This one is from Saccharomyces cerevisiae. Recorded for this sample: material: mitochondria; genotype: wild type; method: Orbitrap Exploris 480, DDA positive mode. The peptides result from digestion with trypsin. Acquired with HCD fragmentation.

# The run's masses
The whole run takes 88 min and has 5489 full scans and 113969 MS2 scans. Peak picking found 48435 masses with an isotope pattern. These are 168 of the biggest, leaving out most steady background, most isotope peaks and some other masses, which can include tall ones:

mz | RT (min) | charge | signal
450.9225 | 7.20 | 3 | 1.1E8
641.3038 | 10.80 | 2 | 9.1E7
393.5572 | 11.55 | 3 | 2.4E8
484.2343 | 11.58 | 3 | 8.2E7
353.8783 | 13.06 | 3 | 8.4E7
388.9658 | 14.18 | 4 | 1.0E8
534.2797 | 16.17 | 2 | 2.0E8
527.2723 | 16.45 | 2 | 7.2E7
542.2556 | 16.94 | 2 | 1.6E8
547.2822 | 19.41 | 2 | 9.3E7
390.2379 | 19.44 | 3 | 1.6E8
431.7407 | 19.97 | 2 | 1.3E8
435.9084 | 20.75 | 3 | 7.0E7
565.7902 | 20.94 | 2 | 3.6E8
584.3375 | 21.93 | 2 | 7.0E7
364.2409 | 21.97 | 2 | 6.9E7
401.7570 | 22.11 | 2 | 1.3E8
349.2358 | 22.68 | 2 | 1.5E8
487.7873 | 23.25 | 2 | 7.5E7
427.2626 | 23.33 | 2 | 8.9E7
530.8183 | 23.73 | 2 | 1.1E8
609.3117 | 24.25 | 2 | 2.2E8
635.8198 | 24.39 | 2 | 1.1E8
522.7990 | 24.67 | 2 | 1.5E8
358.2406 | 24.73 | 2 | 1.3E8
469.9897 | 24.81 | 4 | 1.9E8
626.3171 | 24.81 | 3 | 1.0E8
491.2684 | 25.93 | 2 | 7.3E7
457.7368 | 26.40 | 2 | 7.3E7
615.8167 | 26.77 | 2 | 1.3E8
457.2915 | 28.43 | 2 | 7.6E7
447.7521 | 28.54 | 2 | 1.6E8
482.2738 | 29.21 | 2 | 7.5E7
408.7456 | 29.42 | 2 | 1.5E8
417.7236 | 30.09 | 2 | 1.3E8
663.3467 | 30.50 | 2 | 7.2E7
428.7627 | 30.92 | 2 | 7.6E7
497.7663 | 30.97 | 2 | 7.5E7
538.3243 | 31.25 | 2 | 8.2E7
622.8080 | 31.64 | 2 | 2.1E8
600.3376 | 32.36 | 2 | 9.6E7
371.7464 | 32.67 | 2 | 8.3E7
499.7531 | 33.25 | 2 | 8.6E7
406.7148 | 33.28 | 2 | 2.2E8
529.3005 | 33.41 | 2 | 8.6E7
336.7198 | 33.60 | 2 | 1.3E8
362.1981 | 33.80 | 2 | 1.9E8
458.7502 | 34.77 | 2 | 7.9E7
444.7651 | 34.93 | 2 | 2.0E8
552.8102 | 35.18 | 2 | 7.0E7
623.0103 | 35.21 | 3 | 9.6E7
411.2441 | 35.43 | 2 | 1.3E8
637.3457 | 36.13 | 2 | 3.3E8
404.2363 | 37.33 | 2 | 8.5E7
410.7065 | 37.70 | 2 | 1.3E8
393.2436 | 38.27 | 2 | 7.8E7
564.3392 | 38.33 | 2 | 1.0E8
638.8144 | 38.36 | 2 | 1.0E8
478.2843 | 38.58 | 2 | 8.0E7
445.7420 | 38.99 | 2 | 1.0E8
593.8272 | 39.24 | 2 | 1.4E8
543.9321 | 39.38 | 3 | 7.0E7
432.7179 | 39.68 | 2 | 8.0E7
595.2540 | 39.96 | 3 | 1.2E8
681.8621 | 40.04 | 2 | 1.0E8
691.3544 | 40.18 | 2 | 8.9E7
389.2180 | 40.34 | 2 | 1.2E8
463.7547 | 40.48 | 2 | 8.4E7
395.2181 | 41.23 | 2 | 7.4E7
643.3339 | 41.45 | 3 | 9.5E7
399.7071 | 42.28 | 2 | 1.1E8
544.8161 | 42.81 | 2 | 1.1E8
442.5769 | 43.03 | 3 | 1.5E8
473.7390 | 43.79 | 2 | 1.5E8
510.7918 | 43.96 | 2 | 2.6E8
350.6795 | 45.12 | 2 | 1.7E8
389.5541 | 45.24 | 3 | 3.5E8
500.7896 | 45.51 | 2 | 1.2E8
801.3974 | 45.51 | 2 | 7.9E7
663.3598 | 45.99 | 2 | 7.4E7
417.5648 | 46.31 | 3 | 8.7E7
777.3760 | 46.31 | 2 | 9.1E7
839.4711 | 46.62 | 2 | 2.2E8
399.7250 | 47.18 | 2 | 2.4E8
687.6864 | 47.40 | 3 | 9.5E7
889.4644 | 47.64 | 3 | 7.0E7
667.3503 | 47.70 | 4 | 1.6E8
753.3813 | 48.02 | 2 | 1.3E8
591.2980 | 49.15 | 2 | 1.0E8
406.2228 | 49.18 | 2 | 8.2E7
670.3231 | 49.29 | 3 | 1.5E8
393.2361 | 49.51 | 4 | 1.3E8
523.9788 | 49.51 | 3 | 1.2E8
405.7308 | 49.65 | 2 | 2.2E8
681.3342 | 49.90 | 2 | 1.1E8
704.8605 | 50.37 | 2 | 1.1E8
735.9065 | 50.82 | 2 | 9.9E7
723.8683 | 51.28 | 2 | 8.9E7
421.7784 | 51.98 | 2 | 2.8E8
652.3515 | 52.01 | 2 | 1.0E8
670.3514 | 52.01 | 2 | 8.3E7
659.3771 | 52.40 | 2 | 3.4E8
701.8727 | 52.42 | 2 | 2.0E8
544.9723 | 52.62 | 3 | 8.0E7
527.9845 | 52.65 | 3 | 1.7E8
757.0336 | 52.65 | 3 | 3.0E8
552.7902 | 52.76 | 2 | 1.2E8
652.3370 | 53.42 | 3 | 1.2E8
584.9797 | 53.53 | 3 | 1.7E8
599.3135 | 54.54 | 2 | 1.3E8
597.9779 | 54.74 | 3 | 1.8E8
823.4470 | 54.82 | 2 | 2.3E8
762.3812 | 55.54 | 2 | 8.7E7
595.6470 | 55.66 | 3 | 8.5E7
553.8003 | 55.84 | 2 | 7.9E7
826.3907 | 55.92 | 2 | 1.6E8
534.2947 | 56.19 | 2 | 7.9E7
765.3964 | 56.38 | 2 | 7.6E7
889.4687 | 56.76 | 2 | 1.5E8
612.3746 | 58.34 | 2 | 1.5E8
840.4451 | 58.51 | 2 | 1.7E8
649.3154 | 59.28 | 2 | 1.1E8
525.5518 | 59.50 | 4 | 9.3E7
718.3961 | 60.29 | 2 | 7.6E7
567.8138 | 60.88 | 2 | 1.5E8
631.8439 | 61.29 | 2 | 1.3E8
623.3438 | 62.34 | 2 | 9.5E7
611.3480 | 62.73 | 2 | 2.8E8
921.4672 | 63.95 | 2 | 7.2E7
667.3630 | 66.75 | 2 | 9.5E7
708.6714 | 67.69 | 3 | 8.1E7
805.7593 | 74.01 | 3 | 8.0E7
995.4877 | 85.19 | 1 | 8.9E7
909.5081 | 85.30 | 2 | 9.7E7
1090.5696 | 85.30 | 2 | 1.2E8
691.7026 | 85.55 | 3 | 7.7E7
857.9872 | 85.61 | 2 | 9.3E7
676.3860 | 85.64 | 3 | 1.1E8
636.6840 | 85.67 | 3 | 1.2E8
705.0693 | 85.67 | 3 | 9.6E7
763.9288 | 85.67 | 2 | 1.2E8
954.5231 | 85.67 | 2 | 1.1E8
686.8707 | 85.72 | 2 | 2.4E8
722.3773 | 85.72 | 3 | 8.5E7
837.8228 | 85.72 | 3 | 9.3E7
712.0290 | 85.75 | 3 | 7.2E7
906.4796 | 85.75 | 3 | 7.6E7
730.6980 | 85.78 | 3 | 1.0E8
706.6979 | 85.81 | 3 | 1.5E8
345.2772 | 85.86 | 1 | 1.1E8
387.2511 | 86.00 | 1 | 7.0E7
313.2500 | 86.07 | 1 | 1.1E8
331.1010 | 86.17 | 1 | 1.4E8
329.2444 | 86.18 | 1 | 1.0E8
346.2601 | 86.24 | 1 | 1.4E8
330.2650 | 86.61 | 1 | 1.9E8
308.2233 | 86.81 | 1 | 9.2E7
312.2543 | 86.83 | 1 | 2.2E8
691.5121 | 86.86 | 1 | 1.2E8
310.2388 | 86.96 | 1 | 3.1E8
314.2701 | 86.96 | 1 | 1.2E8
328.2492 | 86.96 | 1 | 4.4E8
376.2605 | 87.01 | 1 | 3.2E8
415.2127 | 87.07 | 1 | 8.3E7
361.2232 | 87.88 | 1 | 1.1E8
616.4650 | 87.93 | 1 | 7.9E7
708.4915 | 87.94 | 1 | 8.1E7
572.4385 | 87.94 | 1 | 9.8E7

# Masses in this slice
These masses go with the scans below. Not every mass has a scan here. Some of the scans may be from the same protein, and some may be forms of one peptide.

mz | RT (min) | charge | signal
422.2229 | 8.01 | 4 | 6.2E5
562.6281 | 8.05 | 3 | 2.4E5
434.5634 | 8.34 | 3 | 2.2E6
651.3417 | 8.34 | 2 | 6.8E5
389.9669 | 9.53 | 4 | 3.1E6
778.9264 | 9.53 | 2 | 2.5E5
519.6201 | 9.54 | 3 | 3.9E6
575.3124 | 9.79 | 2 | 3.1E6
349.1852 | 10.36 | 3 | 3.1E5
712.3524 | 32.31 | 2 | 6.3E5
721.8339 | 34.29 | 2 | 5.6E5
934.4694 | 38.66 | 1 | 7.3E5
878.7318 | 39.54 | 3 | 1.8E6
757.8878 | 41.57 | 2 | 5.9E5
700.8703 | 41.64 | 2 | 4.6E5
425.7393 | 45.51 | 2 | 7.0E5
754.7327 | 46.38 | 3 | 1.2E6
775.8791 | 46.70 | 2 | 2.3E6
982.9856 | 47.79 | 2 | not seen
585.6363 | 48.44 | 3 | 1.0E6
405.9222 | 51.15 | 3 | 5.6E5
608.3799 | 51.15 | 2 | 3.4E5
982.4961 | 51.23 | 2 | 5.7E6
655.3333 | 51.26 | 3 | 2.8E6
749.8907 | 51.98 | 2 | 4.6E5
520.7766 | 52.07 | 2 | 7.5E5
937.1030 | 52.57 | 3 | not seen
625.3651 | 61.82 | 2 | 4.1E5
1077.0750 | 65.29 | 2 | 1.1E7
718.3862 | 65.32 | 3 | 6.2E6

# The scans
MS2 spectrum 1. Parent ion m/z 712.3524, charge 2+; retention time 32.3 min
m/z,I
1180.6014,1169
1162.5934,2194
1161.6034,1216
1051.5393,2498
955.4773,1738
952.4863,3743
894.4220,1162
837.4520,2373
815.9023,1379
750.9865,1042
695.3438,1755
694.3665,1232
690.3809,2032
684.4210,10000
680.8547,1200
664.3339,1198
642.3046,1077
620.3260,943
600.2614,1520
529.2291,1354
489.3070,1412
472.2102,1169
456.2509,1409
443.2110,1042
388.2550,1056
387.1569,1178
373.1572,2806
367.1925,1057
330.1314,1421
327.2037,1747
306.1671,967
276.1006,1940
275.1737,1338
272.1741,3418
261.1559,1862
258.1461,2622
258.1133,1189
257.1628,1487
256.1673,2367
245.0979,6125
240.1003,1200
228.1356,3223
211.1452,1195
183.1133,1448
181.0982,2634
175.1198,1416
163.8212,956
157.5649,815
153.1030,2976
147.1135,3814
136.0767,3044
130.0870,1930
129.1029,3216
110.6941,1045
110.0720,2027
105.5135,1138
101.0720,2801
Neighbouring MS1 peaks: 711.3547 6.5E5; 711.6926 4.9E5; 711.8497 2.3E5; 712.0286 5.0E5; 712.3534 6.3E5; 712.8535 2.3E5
Marked peaks: 147.1135 [y1 +K] | 275.1737 [y2 +Q] | 388.2550 [y3 +L] | 489.3070 [y4 +T] | 690.3809 [y6 +SN] | 837.4520 [y7 +F] | 952.4863 [y8 +D] | 1051.5393 [y9 +V] | 245.0979 [b2 +PM(ox)] | 373.1572 [b3 +Q] | 129.1029 [y1-H2O] | 130.0870 [y1-NH3] | 257.1628 [y2-H2O] | 258.1461 [y2-NH3] | 1161.6034 [y10-H2O] | 1162.5934 [y10-NH3] | 181.0982 [b2-CH4SO] | 101.0720 [imm(Q)]
Proposed peptide: PM(ox)QVDFSNTLQK
Chance of being right: 99%
Lower-ranked matches: none close

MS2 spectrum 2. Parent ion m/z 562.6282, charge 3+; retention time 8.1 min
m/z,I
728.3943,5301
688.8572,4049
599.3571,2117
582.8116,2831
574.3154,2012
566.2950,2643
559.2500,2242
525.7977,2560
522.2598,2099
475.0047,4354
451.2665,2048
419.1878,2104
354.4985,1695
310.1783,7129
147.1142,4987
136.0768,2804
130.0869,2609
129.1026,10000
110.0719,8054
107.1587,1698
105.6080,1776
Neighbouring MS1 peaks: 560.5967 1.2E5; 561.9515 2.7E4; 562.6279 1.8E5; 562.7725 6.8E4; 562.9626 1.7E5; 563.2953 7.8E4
Marked peaks: 147.1142 [y1 +K] | 310.1783 [y2 +Y] | 522.2598 [y4 +PD] | 599.3571 [b5] | 728.3943 [b6 +E] | 525.7977 [b9(2+) +HGK] | 582.8116 [b10(2+) +N] | 688.8572 [b12(2+) +PD] | 129.1026 [y1-H2O] | 130.0869 [y1-NH3] | 110.0719 [imm(H)] | 136.0768 [imm(Y)]
Proposed peptide: RLDTLEHGKNPDYK
Chance of being right: 90%
Lower-ranked matches: none close

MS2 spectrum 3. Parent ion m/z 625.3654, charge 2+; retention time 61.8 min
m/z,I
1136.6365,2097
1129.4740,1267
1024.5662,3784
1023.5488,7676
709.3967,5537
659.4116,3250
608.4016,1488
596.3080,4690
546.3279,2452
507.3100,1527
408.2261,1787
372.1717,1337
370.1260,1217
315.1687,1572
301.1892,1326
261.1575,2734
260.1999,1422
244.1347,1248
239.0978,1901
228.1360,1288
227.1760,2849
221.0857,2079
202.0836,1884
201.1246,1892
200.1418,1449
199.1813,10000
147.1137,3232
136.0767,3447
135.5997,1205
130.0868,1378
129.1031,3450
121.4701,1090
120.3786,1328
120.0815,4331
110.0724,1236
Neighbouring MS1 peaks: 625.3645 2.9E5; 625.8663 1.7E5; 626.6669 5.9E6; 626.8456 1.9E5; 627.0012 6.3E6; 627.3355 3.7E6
Marked peaks: 147.1137 [y1 +K] | 261.1575 [y2 +N] | 408.2261 [y3 +F] | 596.3080 [y5 +ST] | 709.3967 [y6 +L] | 1023.5488 [y9 +SNL] | 1136.6365 [y10 +L] | 227.1760 [b2 +LL] | 129.1031 [y1-H2O] | 130.0868 [y1-NH3] | 199.1813 [a2] | 200.1418 [internal-NL-CO] | 201.1246 [internal-LS] | 202.0836 [internal-SN] | 228.1360 [internal-NL] | 315.1687 [internal-LSN] | 120.0815 [imm(F)]
Proposed peptide: LLSNLLSTFNK
Chance of being right: 99%
Lower-ranked matches: none close

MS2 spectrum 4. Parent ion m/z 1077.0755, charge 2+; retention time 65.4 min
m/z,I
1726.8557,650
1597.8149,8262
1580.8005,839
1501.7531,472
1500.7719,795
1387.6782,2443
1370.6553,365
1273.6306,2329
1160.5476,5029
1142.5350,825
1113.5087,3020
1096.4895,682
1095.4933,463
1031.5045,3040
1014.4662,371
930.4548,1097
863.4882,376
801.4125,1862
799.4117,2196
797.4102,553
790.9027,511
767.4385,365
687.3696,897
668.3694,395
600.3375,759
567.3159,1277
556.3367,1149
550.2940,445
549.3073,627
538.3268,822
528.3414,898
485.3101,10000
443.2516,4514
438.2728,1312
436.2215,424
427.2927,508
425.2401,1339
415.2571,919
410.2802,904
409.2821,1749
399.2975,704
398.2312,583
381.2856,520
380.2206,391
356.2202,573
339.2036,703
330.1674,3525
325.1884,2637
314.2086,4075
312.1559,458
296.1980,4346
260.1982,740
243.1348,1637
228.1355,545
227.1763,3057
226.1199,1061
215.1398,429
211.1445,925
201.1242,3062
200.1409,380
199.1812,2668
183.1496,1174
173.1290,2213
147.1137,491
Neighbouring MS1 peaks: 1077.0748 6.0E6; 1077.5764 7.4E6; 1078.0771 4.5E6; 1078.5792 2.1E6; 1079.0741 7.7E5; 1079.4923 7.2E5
Marked peaks: 147.1137 [y1 +K] | 260.1982 [y2 +L] | 485.3101 [y4 +PQ] | 600.3375 [y5 +D] | 687.3696 [y6 +S] | 801.4125 [y7 +N] | 930.4548 [y8 +E] | 1031.5045 [y9 +T] | 1160.5476 [y10 +E] | 1273.6306 [y11 +I] | 1387.6782 [y12 +N] | 1500.7719 [y13 +L] | 1597.8149 [y14 +P] | 799.4117 [y14(2+)] | 1726.8557 [y15 +E] | 227.1763 [b2 +IL] | 314.2086 [b3 +S] | 427.2927 [b4 +L] | 556.3367 [b5 +E] | 1142.5350 [y10-H2O] | 1370.6553 [y12-NH3] | 1580.8005 [y14-NH3] | 790.9027 [y14-NH3(2+)] | 296.1980 [b3-H2O] | 409.2821 [b4-H2O] | 538.3268 [b5-H2O] | 863.4882 [b8-NH3] | 199.1812 [a2] | 399.2975 [a4] | 528.3414 [a5] | 173.1290 [internal-LS-CO] | 183.1496 [internal-PL-CO] | 200.1409 [internal-LN-CO] | 201.1242 [internal-LS] | 211.1445 [internal-PL] | 215.1398 [internal-LE-CO] | 226.1199 [internal-PQ] | 228.1355 [internal-LN] | 243.1348 [internal-LE] | 312.1559 [internal-SLE-H2O] | 325.1884 [internal-PLN] | 330.1674 [internal-SLE] | 339.2036 [internal-PQL] | 438.2728 [internal-PLNI] | 443.2516 [internal-LSLE] | 567.3159 [internal-PLNIE]
Proposed peptide: ILSLEPLNIETENSDPQLK
Chance of being right: 99%
Lower-ranked matches: none close

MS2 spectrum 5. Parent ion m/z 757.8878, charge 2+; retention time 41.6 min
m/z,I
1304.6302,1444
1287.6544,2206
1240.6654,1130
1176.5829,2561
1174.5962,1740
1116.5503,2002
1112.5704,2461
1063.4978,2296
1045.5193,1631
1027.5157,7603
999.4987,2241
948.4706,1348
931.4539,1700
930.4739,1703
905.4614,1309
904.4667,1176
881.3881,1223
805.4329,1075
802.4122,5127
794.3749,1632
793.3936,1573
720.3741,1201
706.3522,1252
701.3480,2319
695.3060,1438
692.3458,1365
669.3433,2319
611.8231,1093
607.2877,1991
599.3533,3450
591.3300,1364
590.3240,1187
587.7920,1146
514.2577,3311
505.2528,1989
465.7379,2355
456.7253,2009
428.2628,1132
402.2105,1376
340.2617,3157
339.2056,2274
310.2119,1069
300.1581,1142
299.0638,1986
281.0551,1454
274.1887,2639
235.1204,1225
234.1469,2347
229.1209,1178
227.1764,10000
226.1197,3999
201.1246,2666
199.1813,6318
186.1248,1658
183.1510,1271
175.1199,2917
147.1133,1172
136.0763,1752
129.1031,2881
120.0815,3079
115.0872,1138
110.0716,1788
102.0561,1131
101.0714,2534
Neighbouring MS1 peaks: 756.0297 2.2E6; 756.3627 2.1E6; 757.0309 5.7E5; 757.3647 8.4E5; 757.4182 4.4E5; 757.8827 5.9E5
Marked peaks: 175.1199 [y1 +R] | 607.2877 [y5] | 720.3741 [y6 +I] | 948.4706 [y8 +NN] | 1063.4978 [y9 +D] | 1176.5829 [y10 +L] | 1304.6302 [y11 +Q] | 701.3480 [y12(2+) +P] | 339.2056 [b3 +LPQ] | 428.2628 [y4-CH4SO] | 931.4539 [y8-NH3] | 465.7379 [y8-H2O(2+)] | 999.4987 [y9-CH4SO] | 1112.5704 [y10-CH4SO] | 692.3458 [y12-H2O(2+)] | 183.1510 [a2] | 101.0714 [imm(Q)]
Proposed peptide: LPQLDNNIDVM(ox)AR
Chance of being right: 90%
Lower-ranked matches: none close

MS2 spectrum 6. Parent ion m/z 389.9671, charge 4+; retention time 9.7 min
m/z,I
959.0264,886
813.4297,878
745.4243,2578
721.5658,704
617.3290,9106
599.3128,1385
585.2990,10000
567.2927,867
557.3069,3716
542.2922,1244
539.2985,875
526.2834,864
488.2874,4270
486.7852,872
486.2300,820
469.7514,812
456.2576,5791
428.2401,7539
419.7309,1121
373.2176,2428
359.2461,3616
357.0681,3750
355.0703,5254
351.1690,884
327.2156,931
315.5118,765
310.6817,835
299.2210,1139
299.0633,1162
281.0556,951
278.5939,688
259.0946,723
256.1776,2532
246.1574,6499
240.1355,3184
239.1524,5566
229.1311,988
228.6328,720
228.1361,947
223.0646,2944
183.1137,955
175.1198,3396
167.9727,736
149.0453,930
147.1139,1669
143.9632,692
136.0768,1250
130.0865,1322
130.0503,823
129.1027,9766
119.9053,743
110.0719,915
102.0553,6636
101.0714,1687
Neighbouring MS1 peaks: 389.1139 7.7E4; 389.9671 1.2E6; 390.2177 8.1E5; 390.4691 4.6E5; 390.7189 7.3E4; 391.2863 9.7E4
Marked peaks: 175.1198 [y1 +R] | 246.1574 [y2 +A] | 359.2461 [y3 +L] | 488.2874 [y4 +E] | 617.3290 [y5 +E] | 745.4243 [y6 +K] | 373.2176 [y6(2+)] | 486.7852 [y8(2+) +VQ] | 256.1776 [b2 +VR] | 327.2156 [b3 +A] | 456.2576 [b4 +E] | 228.6328 [b4(2+)] | 585.2990 [b5 +E] | 229.1311 [y2-NH3] | 599.3128 [y5-H2O] | 428.2401 [y7-H2O(2+)] | 542.2922 [y9-H2O(2+)] | 239.1524 [b2-NH3] | 567.2927 [b5-H2O] | 526.2834 [b9-H2O(2+)] | 299.2210 [a3] | 557.3069 [a5] | 228.1361 [internal-VQ] | 259.0946 [internal-EE] | 486.2300 [internal-RAEE] | 101.0714 [imm(Q)] | 102.0553 [imm(E)]
Proposed peptide: VRAEEVQKEELAR
Chance of being right: 99%
Lower-ranked matches: none close

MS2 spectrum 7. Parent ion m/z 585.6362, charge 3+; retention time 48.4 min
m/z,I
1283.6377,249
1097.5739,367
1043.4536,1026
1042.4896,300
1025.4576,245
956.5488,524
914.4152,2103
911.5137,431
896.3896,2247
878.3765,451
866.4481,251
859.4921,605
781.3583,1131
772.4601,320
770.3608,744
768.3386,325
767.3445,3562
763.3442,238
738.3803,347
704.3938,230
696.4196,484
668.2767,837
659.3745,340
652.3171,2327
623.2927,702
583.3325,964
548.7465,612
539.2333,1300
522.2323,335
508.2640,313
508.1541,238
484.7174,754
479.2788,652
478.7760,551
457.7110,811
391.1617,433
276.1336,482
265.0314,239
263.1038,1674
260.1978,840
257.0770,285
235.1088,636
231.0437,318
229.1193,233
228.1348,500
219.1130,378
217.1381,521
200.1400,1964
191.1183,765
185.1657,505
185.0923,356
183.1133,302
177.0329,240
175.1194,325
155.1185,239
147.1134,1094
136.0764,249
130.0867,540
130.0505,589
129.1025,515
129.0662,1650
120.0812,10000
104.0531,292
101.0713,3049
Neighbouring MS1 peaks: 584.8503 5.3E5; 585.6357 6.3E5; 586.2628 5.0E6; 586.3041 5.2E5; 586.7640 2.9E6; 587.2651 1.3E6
Marked peaks: 175.1194 [y1 +R] | 583.3325 [y5] | 696.4196 [y6 +L] | 911.5137 [y8 +NT] | 1097.5739 [y10 +GE] | 1283.6377 [y12 +DA] | 228.1348 [b2 +NI] | 200.1400 [a2] | 104.0531 [imm(M)]
Proposed peptide: NIMLDAGENTLGTIHR
Chance of being right: 90%
Lower-ranked matches: none close
Probable second peptide in the scan: VLPSIGNEVLK/2 at m/z 584.85, with 147.1134 [y1] | 260.1978 [y2] | 659.3745 [y6] | 772.4601 [y7] | 859.4921 [y8] | 956.5488 [y9]

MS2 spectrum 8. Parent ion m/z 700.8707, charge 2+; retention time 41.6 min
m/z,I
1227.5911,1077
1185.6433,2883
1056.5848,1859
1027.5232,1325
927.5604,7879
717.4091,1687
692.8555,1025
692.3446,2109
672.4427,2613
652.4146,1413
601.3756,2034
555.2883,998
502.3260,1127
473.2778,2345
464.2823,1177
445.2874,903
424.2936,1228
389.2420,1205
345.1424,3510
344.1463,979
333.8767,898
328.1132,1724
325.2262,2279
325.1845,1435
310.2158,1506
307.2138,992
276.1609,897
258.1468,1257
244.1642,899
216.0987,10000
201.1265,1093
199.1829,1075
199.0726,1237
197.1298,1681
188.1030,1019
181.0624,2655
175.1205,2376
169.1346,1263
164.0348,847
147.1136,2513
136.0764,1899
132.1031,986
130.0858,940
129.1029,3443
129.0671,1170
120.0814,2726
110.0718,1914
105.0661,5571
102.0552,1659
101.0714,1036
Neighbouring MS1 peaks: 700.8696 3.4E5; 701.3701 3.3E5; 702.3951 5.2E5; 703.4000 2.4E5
Marked peaks: 147.1136 [y1 +K] | 389.2420 [y3 +IE] | 502.3260 [y4 +I] | 927.5604 [y8] | 464.2823 [y8(2+)] | 1185.6433 [y10 +EE] | 216.0987 [b2 +SQ] | 345.1424 [b3 +E] | 129.1029 [y1-H2O] | 130.0858 [y1-NH3] | 258.1468 [y2-H2O] | 199.0726 [b2-NH3] | 328.1132 [b3-NH3] | 188.1030 [a2] | 101.0714 [imm(Q)] | 102.0552 [imm(E)]
Proposed peptide: SQEEPLNTIIEK
Chance of being right: 99%
Lower-ranked matches: none close

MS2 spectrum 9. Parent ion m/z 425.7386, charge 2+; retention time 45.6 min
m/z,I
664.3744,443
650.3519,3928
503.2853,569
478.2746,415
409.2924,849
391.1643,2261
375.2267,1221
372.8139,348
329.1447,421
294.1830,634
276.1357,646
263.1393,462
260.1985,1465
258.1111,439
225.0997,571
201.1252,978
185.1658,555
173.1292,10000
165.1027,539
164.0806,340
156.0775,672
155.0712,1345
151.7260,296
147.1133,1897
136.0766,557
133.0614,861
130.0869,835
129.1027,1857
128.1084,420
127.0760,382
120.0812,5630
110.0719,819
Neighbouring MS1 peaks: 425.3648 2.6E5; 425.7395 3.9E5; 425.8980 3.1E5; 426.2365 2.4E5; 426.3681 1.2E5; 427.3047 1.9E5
Marked peaks: 147.1133 [y1 +K] | 260.1985 [y2 +L] | 375.2267 [y3 +D] | 503.2853 [y4 +Q] | 650.3519 [y5 +F] | 201.1252 [b2 +SI] | 129.1027 [y1-H2O] | 130.0869 [y1-NH3] | 173.1292 [a2] | 276.1357 [internal-FQ] | 391.1643 [internal-FQD] | 120.0812 [imm(F)]
Proposed peptide: SIFQDLK
Chance of being right: 98%
Lower-ranked matches: none close

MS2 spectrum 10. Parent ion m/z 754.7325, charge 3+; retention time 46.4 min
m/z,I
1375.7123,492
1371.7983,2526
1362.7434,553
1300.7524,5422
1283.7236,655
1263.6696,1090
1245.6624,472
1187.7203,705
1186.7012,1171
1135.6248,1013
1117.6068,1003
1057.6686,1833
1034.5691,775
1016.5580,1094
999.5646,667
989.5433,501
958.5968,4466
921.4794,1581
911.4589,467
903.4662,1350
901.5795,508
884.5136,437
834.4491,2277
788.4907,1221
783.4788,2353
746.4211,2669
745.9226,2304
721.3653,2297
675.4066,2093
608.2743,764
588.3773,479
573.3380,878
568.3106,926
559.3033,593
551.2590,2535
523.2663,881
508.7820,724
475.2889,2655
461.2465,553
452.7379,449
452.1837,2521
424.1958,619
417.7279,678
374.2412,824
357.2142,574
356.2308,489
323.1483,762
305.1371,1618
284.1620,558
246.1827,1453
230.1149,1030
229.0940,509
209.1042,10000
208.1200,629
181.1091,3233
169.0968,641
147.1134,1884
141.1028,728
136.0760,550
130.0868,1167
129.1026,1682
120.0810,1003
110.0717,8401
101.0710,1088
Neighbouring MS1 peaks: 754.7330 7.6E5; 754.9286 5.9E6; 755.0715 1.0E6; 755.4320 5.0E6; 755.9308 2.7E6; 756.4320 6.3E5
Marked peaks: 147.1134 [y1 +K] | 1375.7123 [y13] | 169.0968 [b2 +AP] | 129.1026 [y1-H2O] | 130.0868 [y1-NH3] | 141.1028 [a2] | 101.0710 [imm(Q)] | 110.0717 [imm(H)] | 120.0810 [imm(F)] | 136.0760 [imm(Y)]
Proposed peptide: APYGGELVVSAFSGSHQDAIKK isolated at M+1
Chance of being right: 40%
Lower-ranked matches: TGANQFNNKSRAKPMEIVEK [10%]; something else [50%]
More than one sequence is compatible with the scan.

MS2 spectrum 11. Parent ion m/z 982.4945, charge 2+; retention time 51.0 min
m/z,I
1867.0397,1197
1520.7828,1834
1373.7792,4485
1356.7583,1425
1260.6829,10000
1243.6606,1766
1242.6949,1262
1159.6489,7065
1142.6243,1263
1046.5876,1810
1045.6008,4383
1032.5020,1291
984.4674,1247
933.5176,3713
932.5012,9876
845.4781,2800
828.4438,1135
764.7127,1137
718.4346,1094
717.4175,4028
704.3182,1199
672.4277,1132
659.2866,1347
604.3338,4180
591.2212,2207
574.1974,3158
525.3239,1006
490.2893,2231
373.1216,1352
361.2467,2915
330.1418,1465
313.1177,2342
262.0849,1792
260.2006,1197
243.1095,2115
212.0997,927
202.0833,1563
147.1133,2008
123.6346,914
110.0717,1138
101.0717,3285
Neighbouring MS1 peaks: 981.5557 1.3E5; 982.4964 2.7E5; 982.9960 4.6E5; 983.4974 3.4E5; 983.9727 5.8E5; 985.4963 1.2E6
Marked peaks: 147.1133 [y1 +K] | 260.2006 [y2 +L] | 361.2467 [y3 +T] | 490.2893 [y4 +E] | 604.3338 [y5 +N] | 717.4175 [y6 +L] | 845.4781 [y7 +Q] | 932.5012 [y8 +S] | 1045.6008 [y9 +L] | 1159.6489 [y10 +N] | 1260.6829 [y11 +T] | 1373.7792 [y12 +L] | 202.0833 [b2 +SN] | 330.1418 [b3 +Q] | 591.2212 [b5 +NM(ox)] | 828.4438 [y7-NH3] | 1142.6243 [y10-NH3] | 1243.6606 [y11-NH3] | 1356.7583 [y12-NH3] | 313.1177 [b3-NH3] | 574.1974 [b5-NH3] | 243.1095 [internal-NQ] | 262.0849 [internal-NM(ox)] | 101.0717 [imm(Q)]
Proposed peptide: SNQNM(ox)LTNLSQLNETLK
Chance of being right: 99%
Lower-ranked matches: none close

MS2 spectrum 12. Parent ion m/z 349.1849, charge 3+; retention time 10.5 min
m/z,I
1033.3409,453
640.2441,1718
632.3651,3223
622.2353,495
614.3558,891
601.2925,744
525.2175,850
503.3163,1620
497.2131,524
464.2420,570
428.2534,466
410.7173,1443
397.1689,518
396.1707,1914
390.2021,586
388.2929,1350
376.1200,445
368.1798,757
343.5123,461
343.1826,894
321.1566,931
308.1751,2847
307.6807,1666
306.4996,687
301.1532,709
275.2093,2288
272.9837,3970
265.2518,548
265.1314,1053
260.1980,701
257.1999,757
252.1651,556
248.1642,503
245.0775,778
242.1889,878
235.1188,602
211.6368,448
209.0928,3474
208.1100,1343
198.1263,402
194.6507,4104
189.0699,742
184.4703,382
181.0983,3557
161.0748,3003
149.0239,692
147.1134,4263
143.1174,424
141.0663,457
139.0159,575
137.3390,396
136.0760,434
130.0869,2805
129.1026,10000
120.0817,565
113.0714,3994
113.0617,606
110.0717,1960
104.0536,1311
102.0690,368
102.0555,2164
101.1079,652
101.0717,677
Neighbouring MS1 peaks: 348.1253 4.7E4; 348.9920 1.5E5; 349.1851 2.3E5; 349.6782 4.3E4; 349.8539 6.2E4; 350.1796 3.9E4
Marked peaks: 147.1134 [y1 +K] | 275.2093 [y2 +K] | 388.2929 [y3 +L] | 194.6507 [y3(2+)] | 503.3163 [y4 +D] | 252.1651 [y4(2+)] | 632.3651 [y5 +E] | 410.7173 [y7(2+) +GM] | 306.4996 [y8(3+) +P] | 129.1026 [y1-H2O] | 130.0869 [y1-NH3] | 257.1999 [y2-H2O] | 614.3558 [y5-H2O] | 307.6807 [y5-H2O(2+)] | 308.1751 [y5-NH3(2+)] | 208.1100 [b2-H2O] | 209.0928 [b2-NH3] | 265.1314 [b3-H2O] | 396.1707 [b4-H2O] | 525.2175 [b5-H2O] | 640.2441 [b6-H2O] | 101.0717 [a1] | 198.1263 [a2] | 343.1826 [p-H2O(3+)] | 343.5123 [p-NH3(3+)] | 161.0748 [internal-GM-CO] | 189.0699 [internal-GM] | 242.1889 [internal-LK] | 245.0775 [internal-ED] | 376.1200 [internal-MED] | 101.1079 [imm(K)] | 102.0555 [imm(E)] | 104.0536 [imm(M)]
Proposed peptide: QPGMEDLKK
Chance of being right: 99%
Lower-ranked matches: none close

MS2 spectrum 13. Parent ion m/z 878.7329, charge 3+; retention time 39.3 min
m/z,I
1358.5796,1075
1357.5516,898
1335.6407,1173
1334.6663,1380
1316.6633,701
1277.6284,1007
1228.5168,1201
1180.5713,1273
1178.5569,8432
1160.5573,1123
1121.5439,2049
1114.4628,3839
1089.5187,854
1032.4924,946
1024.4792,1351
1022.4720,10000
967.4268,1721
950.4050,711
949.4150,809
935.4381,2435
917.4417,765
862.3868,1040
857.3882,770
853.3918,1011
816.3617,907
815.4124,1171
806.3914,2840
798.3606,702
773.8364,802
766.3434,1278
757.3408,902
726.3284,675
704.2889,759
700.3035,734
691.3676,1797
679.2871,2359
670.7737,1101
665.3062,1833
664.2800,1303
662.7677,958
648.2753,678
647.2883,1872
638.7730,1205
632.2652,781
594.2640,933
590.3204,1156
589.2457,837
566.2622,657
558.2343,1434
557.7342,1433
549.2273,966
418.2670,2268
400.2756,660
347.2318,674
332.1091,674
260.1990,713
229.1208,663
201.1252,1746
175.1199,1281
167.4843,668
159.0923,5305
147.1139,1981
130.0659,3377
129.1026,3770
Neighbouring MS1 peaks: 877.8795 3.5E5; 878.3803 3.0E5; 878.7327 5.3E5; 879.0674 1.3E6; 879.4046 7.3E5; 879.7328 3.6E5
Marked peaks: 147.1139 [y1 +K] | 260.1990 [y2 +I] | 347.2318 [y3 +S] | 418.2670 [y4 +A] | 590.3204 [y6 +GD] | 691.3676 [y7 +T] | 806.3914 [y8 +D] | 935.4381 [y9 +E] | 1022.4720 [y10 +S] | 1121.5439 [y11 +V] | 1178.5569 [y12 +G] | 1277.6284 [y13 +V] | 1334.6663 [y14 +G] | 1089.5187 [y21(2+)] | 229.1208 [b2 +DI] | 594.2640 [b5 +NNH] | 665.3062 [b6 +A] | 766.3434 [b7 +T] | 853.3918 [b8 +S] | 967.4268 [b9 +N] | 1114.4628 [b10 +M(ox)] | 557.7342 [b10(2+)] | 1357.5516 [b12 +WG] | 679.2871 [b12(2+)] | 757.3408 [b14(2+) +VG] | 129.1026 [y1-H2O] | 917.4417 [y9-H2O] | 1160.5573 [y12-H2O] | 1316.6633 [y14-H2O] | 647.2883 [b6-H2O] | 648.2753 [b6-NH3] | 949.4150 [b9-H2O] | 950.4050 [b9-NH3] | 549.2273 [b10-NH3(2+)] | 670.7737 [b12-NH3(2+)] | 798.3606 [b15-NH3(2+)] | 201.1252 [a2] | 332.1091 [internal-SED] | 159.0923 [imm(W)] | 558.2343 [b10(2+)+i]
Proposed peptide: DINNHATSNM(ox)WGVGVSEDTGDASIK
Chance of being right: 99%
Lower-ranked matches: none close

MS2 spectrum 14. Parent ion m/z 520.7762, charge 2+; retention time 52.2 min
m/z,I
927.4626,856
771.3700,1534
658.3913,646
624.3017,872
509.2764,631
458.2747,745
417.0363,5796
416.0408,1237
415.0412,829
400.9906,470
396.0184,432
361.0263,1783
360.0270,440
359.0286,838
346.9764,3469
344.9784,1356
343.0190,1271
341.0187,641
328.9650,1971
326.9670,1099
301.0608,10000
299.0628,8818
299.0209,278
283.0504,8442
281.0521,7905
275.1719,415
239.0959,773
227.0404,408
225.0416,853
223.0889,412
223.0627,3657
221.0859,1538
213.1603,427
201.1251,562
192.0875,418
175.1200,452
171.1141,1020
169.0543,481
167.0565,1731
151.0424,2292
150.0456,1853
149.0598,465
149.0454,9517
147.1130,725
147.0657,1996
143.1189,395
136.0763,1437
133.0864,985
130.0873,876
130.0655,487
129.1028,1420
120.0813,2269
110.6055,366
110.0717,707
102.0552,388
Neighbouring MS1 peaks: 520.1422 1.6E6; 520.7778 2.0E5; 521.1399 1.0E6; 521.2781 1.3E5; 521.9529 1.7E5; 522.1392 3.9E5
Marked peaks: 147.1130 [y1 +K] | 275.1719 [y2 +Q] | 509.2764 [y4 +SF] | 624.3017 [y5 +D] | 771.3700 [y6 +F] | 927.4626 [y8 +GV] | 171.1141 [b2 +LG] | 129.1028 [y1-H2O] | 130.0873 [y1-NH3] | 143.1189 [a2] | 120.0813 [imm(F)]
Proposed peptide: LGVFDSFQK
Chance of being right: 90%
Lower-ranked matches: none close

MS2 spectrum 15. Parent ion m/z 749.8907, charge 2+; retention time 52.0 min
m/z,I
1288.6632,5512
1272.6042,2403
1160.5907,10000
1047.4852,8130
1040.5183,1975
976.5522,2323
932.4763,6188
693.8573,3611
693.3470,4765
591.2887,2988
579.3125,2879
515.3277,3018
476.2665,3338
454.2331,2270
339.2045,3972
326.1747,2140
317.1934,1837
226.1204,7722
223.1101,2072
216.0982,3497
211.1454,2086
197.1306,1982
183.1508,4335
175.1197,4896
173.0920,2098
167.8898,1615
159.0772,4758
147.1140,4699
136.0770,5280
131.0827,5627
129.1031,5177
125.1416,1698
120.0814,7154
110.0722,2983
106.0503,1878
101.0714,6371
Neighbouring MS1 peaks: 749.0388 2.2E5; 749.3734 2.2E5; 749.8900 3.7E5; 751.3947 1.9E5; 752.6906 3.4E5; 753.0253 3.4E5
Compared with scan 5, this peptide measures about 15.99 Da lighter. Shared peaks include scan 5's b3 and y1. Moved by the same mass, divided by the ion's charge: scan 5's y5 to 591.2887, y8 to 932.4763, y9 to 1047.4852, y10 to 1160.5907, y12(2+) to 693.3470.
Marked peaks: 175.1197 [y1 +R] | 476.2665 [y4 +VMA] | 591.2887 [y5 +D] | 932.4763 [y8 +NNI] | 1047.4852 [y9 +D] | 1160.5907 [y10 +L] | 693.3470 [y12(2+) +PQ] | 211.1454 [b2 +LP] | 339.2045 [b3 +Q] | 183.1508 [a2] | 454.2331 [internal-PQLD] | 101.0714 [imm(Q)]
Proposed peptide: LPQLDNNIDVMAR
Chance of being right: 99%
Lower-ranked matches: none close

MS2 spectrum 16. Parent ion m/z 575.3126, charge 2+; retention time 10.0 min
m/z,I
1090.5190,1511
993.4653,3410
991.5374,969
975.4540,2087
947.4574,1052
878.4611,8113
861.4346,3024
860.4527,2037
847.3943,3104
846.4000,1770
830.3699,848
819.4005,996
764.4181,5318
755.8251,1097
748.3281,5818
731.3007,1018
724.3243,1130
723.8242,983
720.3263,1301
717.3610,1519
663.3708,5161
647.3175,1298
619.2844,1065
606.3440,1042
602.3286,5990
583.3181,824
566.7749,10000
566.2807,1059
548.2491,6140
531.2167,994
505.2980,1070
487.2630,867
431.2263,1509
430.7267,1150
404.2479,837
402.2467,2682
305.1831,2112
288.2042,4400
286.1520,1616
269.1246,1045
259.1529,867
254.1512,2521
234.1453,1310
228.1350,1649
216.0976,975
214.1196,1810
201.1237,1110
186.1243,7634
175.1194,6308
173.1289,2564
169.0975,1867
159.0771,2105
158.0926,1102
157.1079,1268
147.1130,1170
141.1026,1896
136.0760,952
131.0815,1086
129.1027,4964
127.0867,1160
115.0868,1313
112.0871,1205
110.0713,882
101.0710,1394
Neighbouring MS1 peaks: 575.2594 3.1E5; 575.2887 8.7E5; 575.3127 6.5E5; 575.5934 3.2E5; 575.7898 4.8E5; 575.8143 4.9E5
Marked peaks: 147.1130 [y1 +K] | 234.1453 [y2 +S] | 305.1831 [y3 +A] | 404.2479 [y4 +V] | 505.2980 [y5 +T] | 606.3440 [y6 +T] | 663.3708 [y7 +G] | 764.4181 [y8 +T] | 878.4611 [y9 +N] | 991.5374 [y10 +I] | 159.0771 [b2 +AS] | 129.1027 [y1-H2O] | 860.4527 [y9-H2O] | 861.4346 [y9-NH3] | 430.7267 [y9-H2O(2+)] | 431.2263 [y9-NH3(2+)] | 487.2630 [y10-H2O(2+)] | 254.1512 [b3-H2O] | 131.0815 [a2]
Proposed peptide: ASINTGTTVASK
Chance of being right: 99%
Lower-ranked matches: none close

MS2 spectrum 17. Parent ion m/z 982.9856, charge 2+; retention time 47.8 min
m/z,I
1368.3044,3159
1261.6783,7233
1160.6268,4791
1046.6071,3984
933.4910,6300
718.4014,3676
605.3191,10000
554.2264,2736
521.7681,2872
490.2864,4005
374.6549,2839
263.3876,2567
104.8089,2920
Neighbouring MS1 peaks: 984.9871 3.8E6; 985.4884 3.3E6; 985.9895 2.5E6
Compared with scan 11, this peptide measures about 0.98 Da heavier. The peaks in common include that scan's y4. Moved by the same mass: scan 11's y5 to 605.3191, y6 to 718.4014, y8 to 933.4910, y10 to 1160.6268, y11 to 1261.6783.
Marked peaks: 490.2864 [y4] | 605.3191 [y5 +N(deam)] | 718.4014 [y6 +L] | 933.4910 [y8 +SQ] | 1160.6268 [y10 +NL] | 1261.6783 [y11 +T]
Proposed peptide: SNQNM(ox)LTNLSQLN(deam)ETLK
Chance of being right: 90%
Lower-ranked matches: none close

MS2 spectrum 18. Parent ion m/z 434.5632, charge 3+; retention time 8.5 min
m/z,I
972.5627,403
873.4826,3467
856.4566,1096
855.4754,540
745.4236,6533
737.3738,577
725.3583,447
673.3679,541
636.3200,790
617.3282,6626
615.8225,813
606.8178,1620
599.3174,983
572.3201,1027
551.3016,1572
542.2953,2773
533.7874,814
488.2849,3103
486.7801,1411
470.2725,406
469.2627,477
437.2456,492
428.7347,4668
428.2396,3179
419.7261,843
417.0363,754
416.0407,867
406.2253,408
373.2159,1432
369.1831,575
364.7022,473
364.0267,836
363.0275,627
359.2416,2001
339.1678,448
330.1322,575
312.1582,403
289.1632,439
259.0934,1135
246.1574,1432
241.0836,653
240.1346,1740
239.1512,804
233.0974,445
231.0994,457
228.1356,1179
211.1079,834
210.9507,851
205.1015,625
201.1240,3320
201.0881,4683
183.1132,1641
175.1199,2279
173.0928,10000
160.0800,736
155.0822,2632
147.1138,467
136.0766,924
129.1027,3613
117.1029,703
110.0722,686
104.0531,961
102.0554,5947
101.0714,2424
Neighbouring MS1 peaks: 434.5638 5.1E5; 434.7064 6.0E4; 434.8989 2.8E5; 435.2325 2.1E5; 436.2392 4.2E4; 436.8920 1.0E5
Against scan 6, this peptide measures about 255.17 Da lighter. Shared peaks include scan 6's y1, y2, y3, y4, y5, y6, y6(2+) and y8(2+). Moved by the same mass: scan 6's b4 to 201.0881 (b2 here), b5 to 330.1322 (b3 here).
Marked peaks: 175.1199 [y1 +R] | 246.1574 [y2 +A] | 359.2416 [y3 +L] | 488.2849 [y4 +E] | 617.3282 [y5 +E] | 745.4236 [y6 +K] | 373.2159 [y6(2+)] | 873.4826 [y7 +Q] | 437.2456 [y7(2+)] | 486.7801 [y8(2+) +V] | 551.3016 [y9(2+) +E] | 615.8225 [y10(2+) +E] | 201.0881 [b2 +AE] | 330.1322 [b3 +E] | 470.2725 [y4-H2O] | 599.3174 [y5-H2O] | 364.7022 [y6-NH3(2+)] | 855.4754 [y7-H2O] | 856.4566 [y7-NH3] | 428.2396 [y7-H2O(2+)] | 428.7347 [y7-NH3(2+)] | 542.2953 [y9-H2O(2+)] | 606.8178 [y10-H2O(2+)] | 173.0928 [a2] | 228.1356 [internal-VQ] | 231.0994 [internal-EE-CO] | 241.0836 [internal-EE-H2O] | 259.0934 [internal-EE] | 101.0714 [imm(Q)] | 102.0554 [imm(E)]
Proposed peptide: AEEVQKEELAR
Chance of being right: 99%
Lower-ranked matches: none close

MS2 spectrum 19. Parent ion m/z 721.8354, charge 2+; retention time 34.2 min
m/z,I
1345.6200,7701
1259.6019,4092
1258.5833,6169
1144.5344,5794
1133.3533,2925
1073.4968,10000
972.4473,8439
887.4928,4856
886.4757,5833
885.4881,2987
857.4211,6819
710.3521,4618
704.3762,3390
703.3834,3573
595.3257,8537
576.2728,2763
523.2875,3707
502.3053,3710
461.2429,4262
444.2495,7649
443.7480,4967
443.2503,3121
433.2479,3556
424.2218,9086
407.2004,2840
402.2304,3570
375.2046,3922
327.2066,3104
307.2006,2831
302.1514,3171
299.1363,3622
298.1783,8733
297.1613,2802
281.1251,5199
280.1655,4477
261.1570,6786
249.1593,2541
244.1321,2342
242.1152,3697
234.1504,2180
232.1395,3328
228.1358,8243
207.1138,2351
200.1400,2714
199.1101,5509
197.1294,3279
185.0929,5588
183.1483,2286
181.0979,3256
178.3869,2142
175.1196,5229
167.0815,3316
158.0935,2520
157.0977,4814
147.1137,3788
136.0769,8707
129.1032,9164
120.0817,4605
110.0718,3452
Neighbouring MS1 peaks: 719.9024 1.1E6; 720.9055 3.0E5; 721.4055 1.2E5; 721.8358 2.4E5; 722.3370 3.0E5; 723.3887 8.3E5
Marked peaks: 175.1196 [y1 +R] | 595.3257 [y5] | 710.3521 [y6 +D] | 857.4211 [y7 +F] | 972.4473 [y8 +D] | 1073.4968 [y9 +T] | 1144.5344 [y10 +A] | 1258.5833 [y11 +N] | 1345.6200 [y12 +S] | 185.0929 [b2 +PS] | 299.1363 [b3 +N] | 158.0935 [y1-NH3] | 167.0815 [b2-H2O] | 281.1251 [b3-H2O] | 157.0977 [a2] | 120.0817 [imm(F)] | 136.0769 [imm(Y)]
Proposed peptide: PSNATDFDSVYAR
Chance of being right: 99%
Lower-ranked matches: none close

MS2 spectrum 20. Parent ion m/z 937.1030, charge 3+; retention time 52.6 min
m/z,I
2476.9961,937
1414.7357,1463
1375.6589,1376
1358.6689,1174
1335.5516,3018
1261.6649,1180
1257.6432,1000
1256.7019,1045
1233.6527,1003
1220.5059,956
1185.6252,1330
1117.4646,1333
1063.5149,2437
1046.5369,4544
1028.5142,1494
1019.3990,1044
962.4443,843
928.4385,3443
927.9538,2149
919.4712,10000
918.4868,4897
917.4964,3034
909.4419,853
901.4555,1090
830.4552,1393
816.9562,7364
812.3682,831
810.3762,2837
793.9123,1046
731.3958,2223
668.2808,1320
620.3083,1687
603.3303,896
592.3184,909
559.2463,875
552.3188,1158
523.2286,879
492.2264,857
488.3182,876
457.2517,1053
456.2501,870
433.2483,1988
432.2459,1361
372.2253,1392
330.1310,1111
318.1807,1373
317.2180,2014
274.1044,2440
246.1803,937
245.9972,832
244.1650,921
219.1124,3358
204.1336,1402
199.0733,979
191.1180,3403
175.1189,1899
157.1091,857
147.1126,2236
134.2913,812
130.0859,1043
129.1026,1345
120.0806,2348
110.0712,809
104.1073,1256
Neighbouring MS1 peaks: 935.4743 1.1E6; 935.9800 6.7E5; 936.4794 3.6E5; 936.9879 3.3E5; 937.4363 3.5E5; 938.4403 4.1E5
Marked peaks: 147.1126 [y1 +K] | 246.1803 [y2 +V] | 603.3303 [y5 +DLE] | 731.3958 [y6 +Q] | 830.4552 [y7 +V] | 917.4964 [y8 +S] | 1046.5369 [y9 +E] | 1375.6589 [y12 +DDV] | 219.1124 [b2 +AF] | 318.1807 [b3 +V] | 962.4443 [b8] | 1335.5516 [b11 +EED] | 668.2808 [b11(2+)] | 129.1026 [y1-H2O] | 130.0859 [y1-NH3] | 1028.5142 [y9-H2O] | 191.1180 [a2] | 330.1310 [internal-DVD] | 120.0806 [imm(F)]
Proposed peptide: AFVEEKEEEEDVDDVESVQDLEVK
Chance of being right: 99%
Lower-ranked matches: none close

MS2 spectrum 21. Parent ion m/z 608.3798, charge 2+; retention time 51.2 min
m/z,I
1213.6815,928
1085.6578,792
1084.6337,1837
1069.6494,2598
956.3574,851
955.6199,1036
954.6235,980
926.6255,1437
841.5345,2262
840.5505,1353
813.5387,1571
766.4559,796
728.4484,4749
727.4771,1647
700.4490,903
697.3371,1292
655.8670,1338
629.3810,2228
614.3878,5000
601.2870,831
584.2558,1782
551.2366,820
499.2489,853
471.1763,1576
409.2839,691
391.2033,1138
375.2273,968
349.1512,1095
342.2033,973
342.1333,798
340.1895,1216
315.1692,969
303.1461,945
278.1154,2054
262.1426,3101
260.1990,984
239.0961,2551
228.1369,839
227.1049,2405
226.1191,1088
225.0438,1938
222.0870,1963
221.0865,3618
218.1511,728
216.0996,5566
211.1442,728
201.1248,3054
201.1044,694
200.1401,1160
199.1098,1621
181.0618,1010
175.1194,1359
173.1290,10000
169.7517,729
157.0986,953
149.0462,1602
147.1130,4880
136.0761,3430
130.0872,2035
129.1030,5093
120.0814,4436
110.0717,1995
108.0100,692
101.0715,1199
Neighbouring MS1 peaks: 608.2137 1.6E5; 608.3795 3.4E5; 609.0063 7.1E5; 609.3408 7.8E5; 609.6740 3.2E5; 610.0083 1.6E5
Marked peaks: 147.1130 [y1 +K] | 262.1426 [y2 +D] | 375.2273 [y3 +L] | 629.3810 [b5] | 728.4484 [b6 +V] | 841.5345 [b7 +L] | 954.6235 [b8 +L] | 1069.6494 [b9 +D] | 129.1030 [y1-H2O] | 130.0872 [y1-NH3] | 303.1461 [b2-NH3] | 813.5387 [a7] | 926.6255 [a8] | 342.2033 [internal-LLD] | 409.2839 [internal-IPVV] | 136.0761 [imm(Y)] | 955.6199 [b8+i]
Proposed peptide: YRIPVVLLDK
Chance of being right: 99%
Lower-ranked matches: none close
Probable second peptide in the scan: SLSQVPEDEILPELKK/3 at m/z 609.01, with 201.1248 [b2] | 614.3878 [y5] | 727.4771 [y6] | 1084.6337 [y9] | 1213.6815 [y10]

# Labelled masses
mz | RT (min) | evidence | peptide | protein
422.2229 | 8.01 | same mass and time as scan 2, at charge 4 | RLDTLEHGKNPDYK | FMP16
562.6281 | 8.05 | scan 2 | RLDTLEHGKNPDYK | FMP16
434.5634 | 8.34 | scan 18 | AEEVQKEELAR | CBP4
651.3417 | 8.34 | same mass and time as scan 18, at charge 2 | AEEVQKEELAR | CBP4
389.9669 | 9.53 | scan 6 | VRAEEVQKEELAR | CBP4
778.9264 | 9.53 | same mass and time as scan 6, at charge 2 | VRAEEVQKEELAR | CBP4
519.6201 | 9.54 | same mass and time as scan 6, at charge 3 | VRAEEVQKEELAR | CBP4
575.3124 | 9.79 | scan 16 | ASINTGTTVASK | MIC60
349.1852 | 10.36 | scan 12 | QPGMEDLKK | FMP16
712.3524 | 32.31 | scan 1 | PM(ox)QVDFSNTLQK | LEU9
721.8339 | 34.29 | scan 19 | PSNATDFDSVYAR | MIC60
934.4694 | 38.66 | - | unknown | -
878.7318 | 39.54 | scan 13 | DINNHATSNM(ox)WGVGVSEDTGDASIK | LEU9
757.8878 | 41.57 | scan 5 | LPQLDNNIDVM(ox)AR | TRZ1
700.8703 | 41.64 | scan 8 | SQEEPLNTIIEK | TRZ1
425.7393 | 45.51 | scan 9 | SIFQDLK | TRZ1
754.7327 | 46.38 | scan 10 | APYGGELVVSAFSGSHQDAIKK isolated at M+1 (only a guess) | LEU9, if the peptide is right
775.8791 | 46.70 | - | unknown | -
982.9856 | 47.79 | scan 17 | SNQNM(ox)LTNLSQLN(deam)ETLK | MIC60
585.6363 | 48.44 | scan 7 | NIMLDAGENTLGTIHR | TRZ1
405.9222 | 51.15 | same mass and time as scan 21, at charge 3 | YRIPVVLLDK | OSM1
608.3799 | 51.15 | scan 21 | YRIPVVLLDK | OSM1
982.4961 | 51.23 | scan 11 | SNQNM(ox)LTNLSQLNETLK | MIC60
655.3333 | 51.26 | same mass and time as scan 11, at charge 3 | SNQNM(ox)LTNLSQLNETLK | MIC60
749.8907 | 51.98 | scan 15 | LPQLDNNIDVMAR | TRZ1
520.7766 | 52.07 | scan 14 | LGVFDSFQK | TRZ1
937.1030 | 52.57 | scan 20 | AFVEEKEEEEDVDDVESVQDLEVK | TRZ1
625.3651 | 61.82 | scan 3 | LLSNLLSTFNK | MIC60
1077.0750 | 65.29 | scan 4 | ILSLEPLNIETENSDPQLK | MIC60
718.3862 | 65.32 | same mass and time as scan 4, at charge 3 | ILSLEPLNIETENSDPQLK | MIC60

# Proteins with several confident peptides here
- Scans 1 and 13: 2 peptides of 2-isopropylmalate synthase 2, mitochondrial (LEU9, Q12166). These scans cover residues 436-447 and 561-585 of its 604 residues. Scan 10 may belong here too.
- Scans 2 and 12: 2 peptides of Protein FMP16, mitochondrial (FMP16, Q12497). These scans cover residues 54-76 of its 93 residues.
- Scans 3, 4, 11, 16, 17 and 19: 5 peptides of MICOS complex subunit MIC60 (MIC60, P36112). These scans cover residues 18-29, 129-147, 178-194, 359-369 and 473-485 of its 540 residues.
- Scans 5, 7, 8, 9, 14, 15 and 20: 6 peptides of Ribonuclease Z (TRZ1, P36159). These scans cover residues 143-151, 377-388, 504-519, 528-534, 767-779 and 808-831 of its 838 residues.
- Scans 6 and 18: 2 peptides of Assembly factor CBP4 (CBP4, P37267). These scans cover residues 103-115 of its 147 residues.